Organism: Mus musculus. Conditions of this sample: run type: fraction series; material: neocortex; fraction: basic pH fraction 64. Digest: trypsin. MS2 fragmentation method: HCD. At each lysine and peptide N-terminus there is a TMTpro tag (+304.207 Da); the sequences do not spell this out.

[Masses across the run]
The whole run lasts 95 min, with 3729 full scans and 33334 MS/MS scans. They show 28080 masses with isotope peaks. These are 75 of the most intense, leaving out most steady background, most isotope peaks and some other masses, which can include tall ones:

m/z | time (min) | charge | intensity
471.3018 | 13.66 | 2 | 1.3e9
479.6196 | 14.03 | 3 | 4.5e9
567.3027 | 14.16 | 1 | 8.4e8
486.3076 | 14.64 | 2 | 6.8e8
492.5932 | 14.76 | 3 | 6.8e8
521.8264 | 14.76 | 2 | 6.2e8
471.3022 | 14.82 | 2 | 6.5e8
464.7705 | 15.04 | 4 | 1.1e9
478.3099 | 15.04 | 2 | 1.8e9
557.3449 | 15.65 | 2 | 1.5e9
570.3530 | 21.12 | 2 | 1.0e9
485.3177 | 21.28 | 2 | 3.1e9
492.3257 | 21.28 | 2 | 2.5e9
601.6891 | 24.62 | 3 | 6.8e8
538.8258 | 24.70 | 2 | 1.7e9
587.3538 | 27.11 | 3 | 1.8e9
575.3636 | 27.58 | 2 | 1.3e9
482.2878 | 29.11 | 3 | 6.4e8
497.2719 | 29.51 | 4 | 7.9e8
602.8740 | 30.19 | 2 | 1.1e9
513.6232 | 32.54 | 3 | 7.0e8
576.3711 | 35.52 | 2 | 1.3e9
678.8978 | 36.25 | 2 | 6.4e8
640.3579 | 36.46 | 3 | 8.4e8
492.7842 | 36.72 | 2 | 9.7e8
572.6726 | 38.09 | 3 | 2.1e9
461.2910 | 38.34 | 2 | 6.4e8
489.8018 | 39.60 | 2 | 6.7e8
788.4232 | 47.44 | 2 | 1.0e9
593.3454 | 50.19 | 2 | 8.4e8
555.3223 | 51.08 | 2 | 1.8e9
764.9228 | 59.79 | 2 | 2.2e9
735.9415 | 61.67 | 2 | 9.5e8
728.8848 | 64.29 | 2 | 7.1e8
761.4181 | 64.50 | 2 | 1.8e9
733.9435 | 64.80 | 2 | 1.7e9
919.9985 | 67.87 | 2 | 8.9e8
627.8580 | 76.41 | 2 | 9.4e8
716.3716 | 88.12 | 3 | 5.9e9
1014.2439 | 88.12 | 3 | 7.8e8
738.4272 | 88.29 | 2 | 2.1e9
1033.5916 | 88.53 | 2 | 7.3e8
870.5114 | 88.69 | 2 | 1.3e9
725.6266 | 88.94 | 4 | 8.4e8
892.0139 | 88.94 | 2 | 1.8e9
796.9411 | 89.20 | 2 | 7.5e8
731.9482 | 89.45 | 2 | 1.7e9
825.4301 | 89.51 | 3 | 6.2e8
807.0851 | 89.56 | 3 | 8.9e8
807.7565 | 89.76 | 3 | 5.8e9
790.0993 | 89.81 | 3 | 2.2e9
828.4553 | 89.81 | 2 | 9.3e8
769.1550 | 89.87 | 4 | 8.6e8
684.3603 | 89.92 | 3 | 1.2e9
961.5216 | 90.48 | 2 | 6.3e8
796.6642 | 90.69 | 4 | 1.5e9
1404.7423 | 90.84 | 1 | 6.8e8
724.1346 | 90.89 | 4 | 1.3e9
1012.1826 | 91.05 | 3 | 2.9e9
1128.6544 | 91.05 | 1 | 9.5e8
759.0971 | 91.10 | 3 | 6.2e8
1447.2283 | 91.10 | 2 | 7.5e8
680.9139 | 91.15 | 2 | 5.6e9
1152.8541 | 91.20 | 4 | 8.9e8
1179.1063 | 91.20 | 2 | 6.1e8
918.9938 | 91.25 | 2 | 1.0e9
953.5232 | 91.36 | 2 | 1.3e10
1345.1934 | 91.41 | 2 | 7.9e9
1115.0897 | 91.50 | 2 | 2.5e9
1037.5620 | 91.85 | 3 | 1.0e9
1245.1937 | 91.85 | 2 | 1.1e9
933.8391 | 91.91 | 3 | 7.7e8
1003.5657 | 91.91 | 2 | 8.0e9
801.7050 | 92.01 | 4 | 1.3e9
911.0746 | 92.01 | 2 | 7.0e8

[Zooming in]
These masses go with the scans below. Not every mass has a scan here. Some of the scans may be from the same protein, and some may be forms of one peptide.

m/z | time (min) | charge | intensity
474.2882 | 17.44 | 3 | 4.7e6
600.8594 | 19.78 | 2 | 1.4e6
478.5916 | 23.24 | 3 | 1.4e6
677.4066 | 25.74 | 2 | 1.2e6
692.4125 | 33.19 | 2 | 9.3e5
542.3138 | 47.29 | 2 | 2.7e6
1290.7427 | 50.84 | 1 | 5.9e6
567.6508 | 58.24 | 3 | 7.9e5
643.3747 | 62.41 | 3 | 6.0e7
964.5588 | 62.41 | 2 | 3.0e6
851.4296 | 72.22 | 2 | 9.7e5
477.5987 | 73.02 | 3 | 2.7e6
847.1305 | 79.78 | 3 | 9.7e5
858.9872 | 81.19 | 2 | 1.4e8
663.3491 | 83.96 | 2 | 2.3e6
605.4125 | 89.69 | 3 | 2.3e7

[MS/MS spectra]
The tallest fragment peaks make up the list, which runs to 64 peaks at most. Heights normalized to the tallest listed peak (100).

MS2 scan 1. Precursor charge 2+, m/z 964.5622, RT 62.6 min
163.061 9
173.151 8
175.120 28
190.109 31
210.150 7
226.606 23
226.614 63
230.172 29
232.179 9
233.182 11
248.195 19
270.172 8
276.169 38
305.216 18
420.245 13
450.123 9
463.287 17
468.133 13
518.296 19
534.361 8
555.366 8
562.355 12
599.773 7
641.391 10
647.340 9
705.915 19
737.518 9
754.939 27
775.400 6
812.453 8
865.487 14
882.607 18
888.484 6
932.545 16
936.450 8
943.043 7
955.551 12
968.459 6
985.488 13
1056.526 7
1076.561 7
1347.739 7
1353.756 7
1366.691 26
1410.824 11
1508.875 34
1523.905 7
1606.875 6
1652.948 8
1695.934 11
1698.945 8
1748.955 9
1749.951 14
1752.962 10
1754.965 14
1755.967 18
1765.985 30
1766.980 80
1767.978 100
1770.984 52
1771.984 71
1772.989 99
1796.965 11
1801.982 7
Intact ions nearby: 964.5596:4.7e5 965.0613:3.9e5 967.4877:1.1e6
Assignments:
m/z 175.12: y1
m/z 276.17: y2
m/z 518.30: y4
m/z 647.34: y5
m/z 775.40: y6
m/z 888.48: y7
m/z 1076.56: y9
m/z 1508.88: y10
m/z 754.94: y10 2+
m/z 420.25: b1
m/z 641.39: b6 2+
m/z 1410.82: b7
m/z 705.92: b7 2+
m/z 1523.91: b8
m/z 1652.95: b9
m/z 955.55: prec-H2O 2+
m/z 305.22: tag ion
Top candidate: DKSTLQEIETR
Confidence in the match: 0.99
Protein: Ephexin-1 (Ngef, Q8CHT1)

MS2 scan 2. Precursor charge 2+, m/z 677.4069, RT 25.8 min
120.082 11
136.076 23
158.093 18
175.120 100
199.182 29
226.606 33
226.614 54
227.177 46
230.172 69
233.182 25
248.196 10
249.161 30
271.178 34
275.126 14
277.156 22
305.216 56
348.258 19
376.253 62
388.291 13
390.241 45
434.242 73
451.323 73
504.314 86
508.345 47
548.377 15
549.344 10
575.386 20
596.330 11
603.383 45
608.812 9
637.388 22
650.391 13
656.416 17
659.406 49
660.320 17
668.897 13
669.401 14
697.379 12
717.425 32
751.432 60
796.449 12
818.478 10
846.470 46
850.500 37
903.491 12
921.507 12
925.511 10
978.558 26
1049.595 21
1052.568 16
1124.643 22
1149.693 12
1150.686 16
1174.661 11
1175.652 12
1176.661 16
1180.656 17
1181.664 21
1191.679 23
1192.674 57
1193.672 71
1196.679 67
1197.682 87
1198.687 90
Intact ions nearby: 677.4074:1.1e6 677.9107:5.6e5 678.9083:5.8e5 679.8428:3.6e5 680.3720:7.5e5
Assignments:
m/z 451.32: y1
m/z 508.35: y2
m/z 637.39: y3
m/z 751.43: y4
m/z 850.50: y5
m/z 978.56: y6
m/z 376.25: b1
m/z 504.31: b2
m/z 603.38: b3
m/z 717.43: b4
m/z 846.47: b5
m/z 903.49: b6
m/z 348.26: a1
m/z 575.39: a3
m/z 818.48: a5
m/z 668.90: prec-NH3 2+
m/z 305.22: tag ion
m/z 669.40: prec-NH3 2+ isotope
Top candidate: AQVNEGK
Confidence in the match: 0.99
Protein: Peptidyl-prolyl cis-trans isomerase FKBP10 (Fkbp10, Q61576)

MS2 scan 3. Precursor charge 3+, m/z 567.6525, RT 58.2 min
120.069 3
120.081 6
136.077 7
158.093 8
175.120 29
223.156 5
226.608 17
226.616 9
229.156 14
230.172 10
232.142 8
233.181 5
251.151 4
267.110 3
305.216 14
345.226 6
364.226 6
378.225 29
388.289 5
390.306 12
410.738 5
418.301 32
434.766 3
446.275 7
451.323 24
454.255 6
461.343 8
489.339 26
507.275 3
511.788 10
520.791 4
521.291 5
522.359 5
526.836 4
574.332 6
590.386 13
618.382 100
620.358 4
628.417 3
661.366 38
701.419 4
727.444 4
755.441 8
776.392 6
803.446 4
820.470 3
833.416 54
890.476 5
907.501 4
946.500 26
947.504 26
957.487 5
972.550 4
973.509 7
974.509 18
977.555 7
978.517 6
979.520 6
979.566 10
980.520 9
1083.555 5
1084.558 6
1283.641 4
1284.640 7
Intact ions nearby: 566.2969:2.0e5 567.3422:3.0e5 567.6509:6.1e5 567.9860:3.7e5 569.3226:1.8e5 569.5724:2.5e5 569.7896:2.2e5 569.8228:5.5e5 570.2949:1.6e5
Assignments:
m/z 175.12: y1
m/z 232.14: y2
m/z 345.23: y3
m/z 446.28: y4
m/z 574.33: y5
m/z 661.37: y6
m/z 776.39: y7
m/z 833.42: y8
m/z 946.50: y9
m/z 1083.56: y10
m/z 1283.64: y12
m/z 418.30: b1
m/z 489.34: b2
m/z 618.38: b3
m/z 755.44: b4
m/z 378.23: b4 2+
m/z 434.77: b5 2+
m/z 520.79: b7 2+
m/z 158.09: y1-NH3
m/z 511.79: b7-H2O 2+
m/z 390.31: a1
m/z 461.34: a2
m/z 590.39: a3
m/z 727.44: a4
m/z 223.16: int. HL-CO
m/z 251.15: int. HL
m/z 267.11: int. EH
m/z 305.22: tag ion
m/z 521.29: b7 2+ isotope
m/z 947.50: y9 isotope
m/z 1084.56: y10 isotope
m/z 1284.64: y12 isotope
Top candidate: IAEHLGDSQTLGR
Confidence in the match: 0.99
Protein: 1-phosphatidylinositol 3-phosphate 5-kinase (Pikfyve, Q9Z1T6)

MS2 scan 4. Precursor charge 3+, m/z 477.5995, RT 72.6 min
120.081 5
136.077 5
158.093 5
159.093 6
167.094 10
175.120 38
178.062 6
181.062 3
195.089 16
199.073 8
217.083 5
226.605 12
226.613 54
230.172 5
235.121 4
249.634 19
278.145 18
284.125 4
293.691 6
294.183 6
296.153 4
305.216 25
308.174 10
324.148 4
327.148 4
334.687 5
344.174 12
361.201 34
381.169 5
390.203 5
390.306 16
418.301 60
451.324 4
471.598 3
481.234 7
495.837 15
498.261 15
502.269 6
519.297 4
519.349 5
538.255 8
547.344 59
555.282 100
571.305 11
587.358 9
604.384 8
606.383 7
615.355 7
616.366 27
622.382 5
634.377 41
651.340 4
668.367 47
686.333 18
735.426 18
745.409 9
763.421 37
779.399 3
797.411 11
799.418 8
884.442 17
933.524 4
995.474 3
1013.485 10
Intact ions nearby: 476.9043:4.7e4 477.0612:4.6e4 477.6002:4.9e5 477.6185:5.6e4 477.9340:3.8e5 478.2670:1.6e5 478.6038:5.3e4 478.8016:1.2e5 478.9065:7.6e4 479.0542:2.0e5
Assignments:
m/z 175.12: y1
m/z 361.20: y2
m/z 498.26: y3
m/z 249.63: y3 2+
m/z 555.28: y4
m/z 278.15: y4 2+
m/z 668.37: y5
m/z 334.69: y5 2+
m/z 797.41: y6
m/z 884.44: y7
m/z 1013.49: y8
m/z 418.30: b1
m/z 547.34: b2
m/z 634.38: b3
m/z 763.42: b4
m/z 933.52: b6
m/z 158.09: y1-NH3
m/z 344.17: y2-NH3
m/z 481.23: y3-NH3
m/z 538.26: y4-NH3
m/z 651.34: y5-NH3
m/z 779.40: y6-H2O
m/z 390.20: y6-H2O 2+
m/z 995.47: y8-H2O
m/z 616.37: b3-H2O
m/z 745.41: b4-H2O
m/z 390.31: a1
m/z 519.35: a2
m/z 606.38: a3
m/z 735.43: a4
m/z 471.60: prec-H2O 3+
m/z 167.09: int. GH-CO
m/z 195.09: int. GH
m/z 199.07: int. ES-H2O
m/z 217.08: int. ES
m/z 296.15: int. HW-CO
m/z 308.17: int. LGH
m/z 324.15: int. HW
m/z 381.17: int. GHW
m/z 159.09: imm(W)
m/z 305.22: tag ion
Top candidate: LESELGHWR
Confidence in the match: 0.99
Protein: Thyroid hormone receptor interactor 11 (Trip11, B2RY51)

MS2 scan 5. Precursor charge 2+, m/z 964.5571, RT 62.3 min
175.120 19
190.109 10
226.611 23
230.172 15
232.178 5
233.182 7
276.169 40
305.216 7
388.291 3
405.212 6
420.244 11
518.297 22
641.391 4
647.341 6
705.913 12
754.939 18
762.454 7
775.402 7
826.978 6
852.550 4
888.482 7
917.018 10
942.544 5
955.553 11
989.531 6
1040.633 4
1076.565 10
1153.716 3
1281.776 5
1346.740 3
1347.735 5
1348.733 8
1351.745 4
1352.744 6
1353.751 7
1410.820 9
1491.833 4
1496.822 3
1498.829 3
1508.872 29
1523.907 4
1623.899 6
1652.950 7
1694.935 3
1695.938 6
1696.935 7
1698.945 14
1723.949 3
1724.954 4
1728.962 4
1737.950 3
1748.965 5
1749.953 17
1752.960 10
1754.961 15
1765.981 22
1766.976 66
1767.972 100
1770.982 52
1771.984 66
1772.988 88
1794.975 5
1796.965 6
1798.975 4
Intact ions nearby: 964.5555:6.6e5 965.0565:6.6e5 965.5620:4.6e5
The same precursor as scan 1 and at about the same time. The peaks in common include that scan's y2, y4, y5, y6, y7, y9, y10 and y10 2+.
Assignments:
m/z 175.12: y1
m/z 276.17: y2
m/z 405.21: y3
m/z 518.30: y4
m/z 647.34: y5
m/z 775.40: y6
m/z 888.48: y7
m/z 989.53: y8
m/z 1076.57: y9
m/z 1508.87: y10
m/z 754.94: y10 2+
m/z 420.24: b1
m/z 852.55: b2
m/z 1040.63: b4
m/z 1153.72: b5
m/z 1281.78: b6
m/z 641.39: b6 2+
m/z 1410.82: b7
m/z 705.91: b7 2+
m/z 1523.91: b8
m/z 762.45: b8 2+
m/z 1652.95: b9
m/z 826.98: b9 2+
m/z 1491.83: y10-NH3
m/z 955.55: prec-H2O 2+
m/z 305.22: tag ion
Top candidate: DKSTLQEIETR
Confidence in the match: 0.99
Protein: Ephexin-1 (Ngef, Q8CHT1)

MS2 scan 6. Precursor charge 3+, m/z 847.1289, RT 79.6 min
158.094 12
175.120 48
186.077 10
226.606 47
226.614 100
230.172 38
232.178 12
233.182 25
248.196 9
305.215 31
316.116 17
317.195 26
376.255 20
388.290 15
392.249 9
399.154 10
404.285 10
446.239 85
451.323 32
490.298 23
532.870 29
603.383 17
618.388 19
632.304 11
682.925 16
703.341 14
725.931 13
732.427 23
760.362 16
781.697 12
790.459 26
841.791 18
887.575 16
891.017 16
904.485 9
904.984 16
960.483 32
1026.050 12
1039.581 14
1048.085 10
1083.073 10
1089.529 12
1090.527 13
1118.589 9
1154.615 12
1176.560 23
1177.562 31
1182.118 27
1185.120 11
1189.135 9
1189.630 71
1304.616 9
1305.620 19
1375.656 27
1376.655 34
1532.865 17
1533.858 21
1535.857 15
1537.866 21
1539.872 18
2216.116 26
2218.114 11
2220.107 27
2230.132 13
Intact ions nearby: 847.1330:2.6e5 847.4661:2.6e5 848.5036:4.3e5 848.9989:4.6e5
Assignments:
m/z 175.12: y1
m/z 317.20: y3
m/z 446.24: y4
m/z 632.30: y6
m/z 703.34: y7
m/z 760.36: y8
m/z 960.48: y10
m/z 1089.53: y11
m/z 1176.56: y12
m/z 1304.62: y13
m/z 1375.66: y14
m/z 904.49: y15 2+
m/z 376.26: b1
m/z 490.30: b2
m/z 603.38: b3
m/z 732.43: b4
m/z 618.39: b6 2+
m/z 725.93: b8 2+
m/z 790.46: b9 2+
m/z 158.09: y1-NH3
m/z 316.12: int. ADE
m/z 305.22: tag ion
m/z 904.98: y15 2+ isotope
m/z 1090.53: y11 isotope
m/z 1177.56: y12 isotope
m/z 1376.66: y14 isotope
Top candidate: ANLEKAQSELSGAADEAAR
Confidence in the match: 0.99
Protein: ATP synthase F(1) complex subunit delta, mitochondrial (Atp5f1d, Q9D3D9)

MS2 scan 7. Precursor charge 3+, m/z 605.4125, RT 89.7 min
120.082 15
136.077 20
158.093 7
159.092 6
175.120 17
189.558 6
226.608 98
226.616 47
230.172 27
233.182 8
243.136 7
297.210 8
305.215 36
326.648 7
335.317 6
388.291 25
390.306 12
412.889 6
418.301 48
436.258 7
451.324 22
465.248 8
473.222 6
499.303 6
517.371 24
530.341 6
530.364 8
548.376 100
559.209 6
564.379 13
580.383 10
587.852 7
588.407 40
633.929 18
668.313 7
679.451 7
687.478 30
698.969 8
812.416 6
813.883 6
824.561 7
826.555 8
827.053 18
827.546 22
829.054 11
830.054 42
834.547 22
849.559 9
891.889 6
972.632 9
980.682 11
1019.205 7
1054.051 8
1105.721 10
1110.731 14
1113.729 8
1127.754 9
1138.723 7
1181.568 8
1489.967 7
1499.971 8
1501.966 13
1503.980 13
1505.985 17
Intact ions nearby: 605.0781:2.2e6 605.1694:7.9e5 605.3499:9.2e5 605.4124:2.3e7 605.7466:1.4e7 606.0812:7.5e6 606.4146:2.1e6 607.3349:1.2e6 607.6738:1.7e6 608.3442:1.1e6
Assignments:
m/z 451.32: y1
m/z 548.38: y2
m/z 980.68: y3
m/z 1127.75: y4
m/z 564.38: y4 2+
m/z 698.97: y7 2+
m/z 418.30: b1
m/z 517.37: b2
m/z 588.41: b3
m/z 687.48: b4
m/z 834.55: b5
m/z 633.93: b6 2+
m/z 530.36: y2-H2O
m/z 1110.73: y4-NH3
m/z 390.31: a1
m/z 679.45: int. VFK
m/z 120.08: imm(F)
m/z 305.22: tag ion
Top candidate: IVAVFKPK
Confidence in the match: 0.99
Protein: Phosphatidylinositol 4-kinase type 2-alpha (Pi4k2a, Q2TBE6)

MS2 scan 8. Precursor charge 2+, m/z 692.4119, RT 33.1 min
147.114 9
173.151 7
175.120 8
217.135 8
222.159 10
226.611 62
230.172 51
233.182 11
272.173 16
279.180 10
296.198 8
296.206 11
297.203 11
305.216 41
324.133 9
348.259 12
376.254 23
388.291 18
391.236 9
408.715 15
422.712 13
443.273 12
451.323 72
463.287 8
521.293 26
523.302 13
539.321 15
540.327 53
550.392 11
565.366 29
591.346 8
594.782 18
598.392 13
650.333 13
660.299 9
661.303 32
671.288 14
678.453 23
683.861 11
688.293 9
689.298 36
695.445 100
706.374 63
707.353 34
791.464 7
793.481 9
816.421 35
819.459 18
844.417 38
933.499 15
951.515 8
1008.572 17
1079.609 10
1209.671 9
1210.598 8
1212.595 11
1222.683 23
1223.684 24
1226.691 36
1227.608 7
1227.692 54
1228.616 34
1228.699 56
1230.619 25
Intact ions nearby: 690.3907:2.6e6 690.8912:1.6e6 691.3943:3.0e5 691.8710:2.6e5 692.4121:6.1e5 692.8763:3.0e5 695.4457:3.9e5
Assignments:
m/z 451.32: y1
m/z 565.37: y2
m/z 678.45: y3
m/z 793.48: y4
m/z 1008.57: y6
m/z 376.25: b1
m/z 463.29: b2
m/z 591.35: b3
m/z 706.37: b4
m/z 819.46: b5
m/z 933.50: b6
m/z 348.26: a1
m/z 791.46: a5
m/z 305.22: tag ion
Top candidate: ASQDINK
Confidence in the match: 0.99
Protein: Anti-CEA 79 single chain Fv (Q921A6)

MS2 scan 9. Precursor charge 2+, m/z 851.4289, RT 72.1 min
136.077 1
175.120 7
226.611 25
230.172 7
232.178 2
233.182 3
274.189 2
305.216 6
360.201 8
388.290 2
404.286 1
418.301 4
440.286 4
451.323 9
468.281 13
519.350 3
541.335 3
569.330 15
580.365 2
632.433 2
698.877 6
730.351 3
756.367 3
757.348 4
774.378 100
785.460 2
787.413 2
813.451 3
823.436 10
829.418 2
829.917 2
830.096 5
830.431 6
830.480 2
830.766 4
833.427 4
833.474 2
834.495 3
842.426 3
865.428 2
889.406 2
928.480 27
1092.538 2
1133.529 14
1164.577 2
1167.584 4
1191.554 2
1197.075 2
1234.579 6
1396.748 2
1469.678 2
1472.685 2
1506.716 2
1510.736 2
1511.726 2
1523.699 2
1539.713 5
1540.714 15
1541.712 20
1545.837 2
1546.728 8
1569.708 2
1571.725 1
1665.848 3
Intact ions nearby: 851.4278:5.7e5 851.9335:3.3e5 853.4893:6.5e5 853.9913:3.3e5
Assignments:
m/z 175.12: y1
m/z 360.20: y3
m/z 774.38: y7
m/z 889.41: y8
m/z 1133.53: y10
m/z 1234.58: y11
m/z 468.28: b1
m/z 569.33: b2
m/z 813.45: b4
m/z 928.48: b5
m/z 756.37: y7-H2O
m/z 757.35: y7-NH3
m/z 440.29: a1
m/z 541.34: a2
m/z 785.46: a4
m/z 842.43: prec-H2O 2+
m/z 136.08: imm(Y)
m/z 305.22: tag ion
Top candidate: YTPFDPTSEGQR
Confidence in the match: 0.99
Protein: LOC72520 protein (LOC72520, Q811J2)

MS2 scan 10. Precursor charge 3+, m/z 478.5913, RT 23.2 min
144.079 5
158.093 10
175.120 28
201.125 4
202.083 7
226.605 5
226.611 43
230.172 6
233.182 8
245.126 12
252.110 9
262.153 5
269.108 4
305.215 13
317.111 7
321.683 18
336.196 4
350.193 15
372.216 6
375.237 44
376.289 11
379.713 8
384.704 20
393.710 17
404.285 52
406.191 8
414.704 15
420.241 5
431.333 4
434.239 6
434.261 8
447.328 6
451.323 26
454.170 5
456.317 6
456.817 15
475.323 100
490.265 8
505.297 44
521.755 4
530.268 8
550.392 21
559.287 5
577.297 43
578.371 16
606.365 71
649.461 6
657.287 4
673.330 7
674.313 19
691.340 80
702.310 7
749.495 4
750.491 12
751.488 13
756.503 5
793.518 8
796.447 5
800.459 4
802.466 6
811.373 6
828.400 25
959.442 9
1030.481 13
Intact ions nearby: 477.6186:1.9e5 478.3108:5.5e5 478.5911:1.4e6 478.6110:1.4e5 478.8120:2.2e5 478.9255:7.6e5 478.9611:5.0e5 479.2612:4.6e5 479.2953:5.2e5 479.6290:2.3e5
Assignments:
m/z 175.12: y1
m/z 262.15: y2
m/z 375.24: y3
m/z 490.27: y4
m/z 577.30: y5
m/z 691.34: y6
m/z 828.40: y7
m/z 414.70: y7 2+
m/z 959.44: y8
m/z 1030.48: y9
m/z 404.29: b1
m/z 475.32: b2
m/z 606.37: b3
m/z 372.22: b4 2+
m/z 530.27: b7 2+
m/z 158.09: y1-NH3
m/z 245.13: y2-NH3
m/z 559.29: y5-H2O
m/z 673.33: y6-H2O
m/z 674.31: y6-NH3
m/z 811.37: y7-NH3
m/z 406.19: y7-NH3 2+
m/z 521.76: b7-NH3 2+
m/z 376.29: a1
m/z 447.33: a2
m/z 578.37: a3
m/z 201.13: int. LS
m/z 202.08: int. NS
m/z 252.11: int. HN
m/z 269.11: int. MH
m/z 317.11: int. NSD
m/z 454.17: int. HNSD
m/z 305.22: tag ion
Top candidate: VAMHNSDLSR
Confidence in the match: 0.99
Protein: Disks large homolog 5 (Dlg5, E9Q9R9)

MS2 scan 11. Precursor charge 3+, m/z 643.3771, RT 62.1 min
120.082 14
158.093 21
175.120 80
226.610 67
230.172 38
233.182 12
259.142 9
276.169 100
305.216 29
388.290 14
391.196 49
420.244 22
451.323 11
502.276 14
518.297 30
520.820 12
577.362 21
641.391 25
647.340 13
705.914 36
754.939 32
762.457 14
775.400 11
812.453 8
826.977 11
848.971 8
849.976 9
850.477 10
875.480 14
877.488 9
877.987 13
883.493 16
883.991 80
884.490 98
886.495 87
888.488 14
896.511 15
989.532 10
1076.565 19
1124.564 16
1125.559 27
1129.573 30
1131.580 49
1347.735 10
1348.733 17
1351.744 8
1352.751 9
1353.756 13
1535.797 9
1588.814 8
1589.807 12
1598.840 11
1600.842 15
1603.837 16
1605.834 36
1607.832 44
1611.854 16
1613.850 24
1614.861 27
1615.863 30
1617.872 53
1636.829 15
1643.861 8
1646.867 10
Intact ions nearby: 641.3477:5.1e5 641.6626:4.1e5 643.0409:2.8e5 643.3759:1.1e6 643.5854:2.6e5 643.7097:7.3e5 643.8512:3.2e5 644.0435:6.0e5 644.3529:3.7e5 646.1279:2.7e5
The same neutral mass as scan 1, in a different charge state. The peaks in common include that scan's y1, y2, y4, y5, y6, y7, y9 and y10 2+.
Assignments:
m/z 175.12: y1
m/z 276.17: y2
m/z 518.30: y4
m/z 647.34: y5
m/z 775.40: y6
m/z 888.49: y7
m/z 989.53: y8
m/z 1076.57: y9
m/z 754.94: y10 2+
m/z 420.24: b1
m/z 520.82: b4 2+
m/z 577.36: b5 2+
m/z 641.39: b6 2+
m/z 705.91: b7 2+
m/z 762.46: b8 2+
m/z 826.98: b9 2+
m/z 158.09: y1-NH3
m/z 259.14: y2-NH3
m/z 305.22: tag ion
Top candidate: DKSTLQEIETR
Confidence in the match: 0.99
Protein: Ephexin-1 (Ngef, Q8CHT1)

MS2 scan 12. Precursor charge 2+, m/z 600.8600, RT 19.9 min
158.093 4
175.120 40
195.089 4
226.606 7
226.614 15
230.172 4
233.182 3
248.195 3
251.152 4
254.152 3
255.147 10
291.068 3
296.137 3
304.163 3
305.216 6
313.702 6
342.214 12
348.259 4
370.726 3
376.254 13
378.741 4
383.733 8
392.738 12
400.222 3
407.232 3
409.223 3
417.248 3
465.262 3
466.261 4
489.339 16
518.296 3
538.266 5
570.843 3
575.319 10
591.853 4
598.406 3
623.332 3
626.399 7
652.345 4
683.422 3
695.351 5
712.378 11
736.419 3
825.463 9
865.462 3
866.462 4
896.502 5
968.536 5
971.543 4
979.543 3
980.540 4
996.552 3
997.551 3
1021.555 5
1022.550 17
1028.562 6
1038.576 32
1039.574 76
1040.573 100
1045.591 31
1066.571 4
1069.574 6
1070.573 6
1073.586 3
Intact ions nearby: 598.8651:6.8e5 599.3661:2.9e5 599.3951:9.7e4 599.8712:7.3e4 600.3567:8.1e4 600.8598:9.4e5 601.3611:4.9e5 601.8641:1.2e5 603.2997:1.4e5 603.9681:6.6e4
Assignments:
m/z 175.12: y1
m/z 304.16: y2
m/z 417.25: y3
m/z 518.30: y4
m/z 575.32: y5
m/z 712.38: y6
m/z 825.46: y7
m/z 376.25: b1
m/z 489.34: b2
m/z 626.40: b3
m/z 683.42: b4
m/z 342.21: b4 2+
m/z 392.74: b5 2+
m/z 158.09: y1-NH3
m/z 400.22: y3-NH3
m/z 695.35: y6-NH3
m/z 383.73: b5-H2O 2+
m/z 348.26: a1
m/z 598.41: a3
m/z 591.85: prec-H2O 2+
m/z 296.14: int. HGT
m/z 409.22: int. LHGT
m/z 305.22: tag ion
Top candidate: ALHGTLER
Confidence in the match: 0.99
Protein: MKIAA1400 protein (Pcdh10, Q80TE2)

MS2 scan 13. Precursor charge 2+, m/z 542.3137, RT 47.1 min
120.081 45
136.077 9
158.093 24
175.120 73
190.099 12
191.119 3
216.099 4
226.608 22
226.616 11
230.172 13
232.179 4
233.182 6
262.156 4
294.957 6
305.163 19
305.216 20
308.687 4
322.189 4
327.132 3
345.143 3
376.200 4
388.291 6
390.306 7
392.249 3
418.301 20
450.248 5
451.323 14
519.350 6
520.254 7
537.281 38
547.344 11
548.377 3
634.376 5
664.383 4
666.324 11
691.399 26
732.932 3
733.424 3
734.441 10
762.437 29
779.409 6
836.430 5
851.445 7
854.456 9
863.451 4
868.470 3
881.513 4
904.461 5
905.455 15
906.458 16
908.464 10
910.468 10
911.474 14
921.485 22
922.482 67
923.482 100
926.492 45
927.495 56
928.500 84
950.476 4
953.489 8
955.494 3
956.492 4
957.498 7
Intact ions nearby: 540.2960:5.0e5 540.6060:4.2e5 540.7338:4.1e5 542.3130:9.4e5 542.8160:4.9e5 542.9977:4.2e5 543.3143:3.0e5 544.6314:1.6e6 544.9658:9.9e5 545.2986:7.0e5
Assignments:
m/z 175.12: y1
m/z 322.19: y2
m/z 450.25: y4
m/z 537.28: y5
m/z 666.32: y6
m/z 418.30: b1
m/z 547.34: b2
m/z 634.38: b3
m/z 691.40: b4
m/z 762.44: b5
m/z 158.09: y1-NH3
m/z 305.16: y2-NH3
m/z 376.20: y3-NH3
m/z 520.25: y5-NH3
m/z 390.31: a1
m/z 519.35: a2
m/z 734.44: a5
m/z 216.10: int. SGA
m/z 345.14: int. ESGA
m/z 120.08: imm(F)
m/z 305.22: tag ion
Top candidate: IESGAFR
Confidence in the match: 0.50
Also possible: LESGAFR [0.50]
Protein: Leucine-rich repeat-containing protein 24 (Lrrc24, Q8BHA1) (or a close relative)

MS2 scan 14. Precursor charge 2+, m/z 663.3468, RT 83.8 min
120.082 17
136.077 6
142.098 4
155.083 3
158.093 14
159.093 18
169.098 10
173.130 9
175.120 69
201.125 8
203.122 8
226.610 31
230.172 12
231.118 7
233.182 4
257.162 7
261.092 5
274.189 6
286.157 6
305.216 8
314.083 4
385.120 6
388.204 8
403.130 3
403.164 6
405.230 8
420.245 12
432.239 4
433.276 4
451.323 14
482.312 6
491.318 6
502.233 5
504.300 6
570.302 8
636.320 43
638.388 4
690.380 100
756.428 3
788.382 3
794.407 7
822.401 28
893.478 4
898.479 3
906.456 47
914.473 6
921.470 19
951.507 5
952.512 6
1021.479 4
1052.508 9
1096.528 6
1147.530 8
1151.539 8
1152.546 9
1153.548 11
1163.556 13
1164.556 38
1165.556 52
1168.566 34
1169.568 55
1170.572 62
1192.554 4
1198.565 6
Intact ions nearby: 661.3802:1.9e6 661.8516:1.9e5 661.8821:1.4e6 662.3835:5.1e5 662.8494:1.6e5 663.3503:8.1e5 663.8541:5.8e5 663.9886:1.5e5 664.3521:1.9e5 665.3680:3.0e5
Assignments:
m/z 175.12: y1
m/z 274.19: y2
m/z 405.23: y3
m/z 504.30: y4
m/z 690.38: y5
m/z 906.46: y7
m/z 420.25: b1
m/z 636.32: b3
m/z 822.40: b4
m/z 921.47: b5
m/z 1052.51: b6
m/z 158.09: y1-NH3
m/z 257.16: y2-NH3
m/z 388.20: y3-NH3
m/z 788.38: y6-NH3
m/z 794.41: a4
m/z 893.48: a5
m/z 203.12: int. VM-CO
m/z 231.12: int. VM
m/z 286.16: int. WV
m/z 403.16: int. TDW
m/z 502.23: int. TDWV
m/z 159.09: imm(W)
m/z 305.22: tag ion
Top candidate: DTDWVMVR
Confidence in the match: 0.90
Protein: Phosphatidylinositol 4-kinase type 2-alpha (Pi4k2a, Q2TBE6)

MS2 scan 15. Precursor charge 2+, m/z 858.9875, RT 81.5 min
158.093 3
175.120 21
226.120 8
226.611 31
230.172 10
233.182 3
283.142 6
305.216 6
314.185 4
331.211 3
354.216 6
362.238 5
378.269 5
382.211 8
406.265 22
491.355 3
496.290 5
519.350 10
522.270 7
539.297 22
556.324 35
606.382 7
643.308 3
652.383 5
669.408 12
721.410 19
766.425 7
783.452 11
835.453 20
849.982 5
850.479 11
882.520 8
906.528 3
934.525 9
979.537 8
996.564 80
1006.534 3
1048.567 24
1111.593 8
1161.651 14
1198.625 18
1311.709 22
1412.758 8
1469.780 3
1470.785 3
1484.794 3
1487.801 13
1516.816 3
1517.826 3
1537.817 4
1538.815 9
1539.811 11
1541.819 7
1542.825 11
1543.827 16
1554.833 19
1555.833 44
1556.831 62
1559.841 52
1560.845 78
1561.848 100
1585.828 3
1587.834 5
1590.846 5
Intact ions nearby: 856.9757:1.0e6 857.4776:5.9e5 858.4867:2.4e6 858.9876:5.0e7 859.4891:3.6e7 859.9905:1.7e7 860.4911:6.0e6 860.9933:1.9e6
Assignments:
m/z 175.12: y1
m/z 331.21: y3
m/z 556.32: y5
m/z 669.41: y6
m/z 783.45: y7
m/z 882.52: y8
m/z 996.56: y9
m/z 1111.59: y10
m/z 1198.63: y11
m/z 1311.71: y12
m/z 406.27: b1
m/z 519.35: b2
m/z 606.38: b3
m/z 721.41: b4
m/z 835.45: b5
m/z 934.53: b6
m/z 1048.57: b7
m/z 1161.65: b8
m/z 158.09: y1-NH3
m/z 314.19: y3-NH3
m/z 539.30: y5-NH3
m/z 652.38: y6-NH3
m/z 766.43: y7-NH3
m/z 979.54: y9-NH3
m/z 378.27: a1
m/z 491.36: a2
m/z 906.53: a6
m/z 849.98: prec-H2O 2+
m/z 850.48: prec-NH3 2+
m/z 226.12: int. PQ
m/z 283.14: int. PQG
m/z 382.21: int. PQGV
m/z 305.22: tag ion
Top candidate: TLSDNVNLPQGVR
Confidence in the match: 0.99
Protein: Serine/threonine-protein kinase DCLK1 (Dclk1, Q9JLM8)

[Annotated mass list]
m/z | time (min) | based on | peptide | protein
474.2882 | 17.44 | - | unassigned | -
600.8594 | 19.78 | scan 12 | ALHGTLER | Pcdh10
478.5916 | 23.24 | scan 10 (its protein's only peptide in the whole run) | VAMHNSDLSR | Dlg5 (rests on one peptide)
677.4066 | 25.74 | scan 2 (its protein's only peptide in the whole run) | AQVNEGK | Fkbp10 (rests on one peptide)
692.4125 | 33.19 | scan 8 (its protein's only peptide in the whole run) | ASQDINK | Anti-CEA 79 single chain Fv (Q921A6) (rests on one peptide)
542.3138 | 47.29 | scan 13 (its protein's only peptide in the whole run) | IESGAFR (I or L uncertain) | Lrrc24 (or a close relative) (rests on one peptide)
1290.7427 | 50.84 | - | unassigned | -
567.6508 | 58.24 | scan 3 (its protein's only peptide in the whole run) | IAEHLGDSQTLGR | Pikfyve (rests on one peptide)
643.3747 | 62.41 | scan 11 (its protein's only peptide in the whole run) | DKSTLQEIETR | Ngef (rests on one peptide)
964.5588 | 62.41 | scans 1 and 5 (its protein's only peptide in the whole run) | DKSTLQEIETR | Ngef (rests on one peptide)
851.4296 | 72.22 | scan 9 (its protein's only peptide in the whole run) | YTPFDPTSEGQR | LOC72520 protein (Q811J2) (rests on one peptide)
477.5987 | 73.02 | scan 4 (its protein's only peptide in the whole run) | LESELGHWR | Trip11 (rests on one peptide)
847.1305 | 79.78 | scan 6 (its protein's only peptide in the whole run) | ANLEKAQSELSGAADEAAR | Atp5f1d (rests on one peptide)
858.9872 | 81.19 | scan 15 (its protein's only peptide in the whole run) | TLSDNVNLPQGVR | Dclk1 (rests on one peptide)
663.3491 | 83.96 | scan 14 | DTDWVMVR | Pi4k2a
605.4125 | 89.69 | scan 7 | IVAVFKPK | Pi4k2a

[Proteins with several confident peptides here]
- Scans 7 and 14: 2 peptides of Phosphatidylinositol 4-kinase type 2-alpha (Pi4k2a, Q2TBE6). These scans cover residues 147-154 and 329-336 of its 479 residues.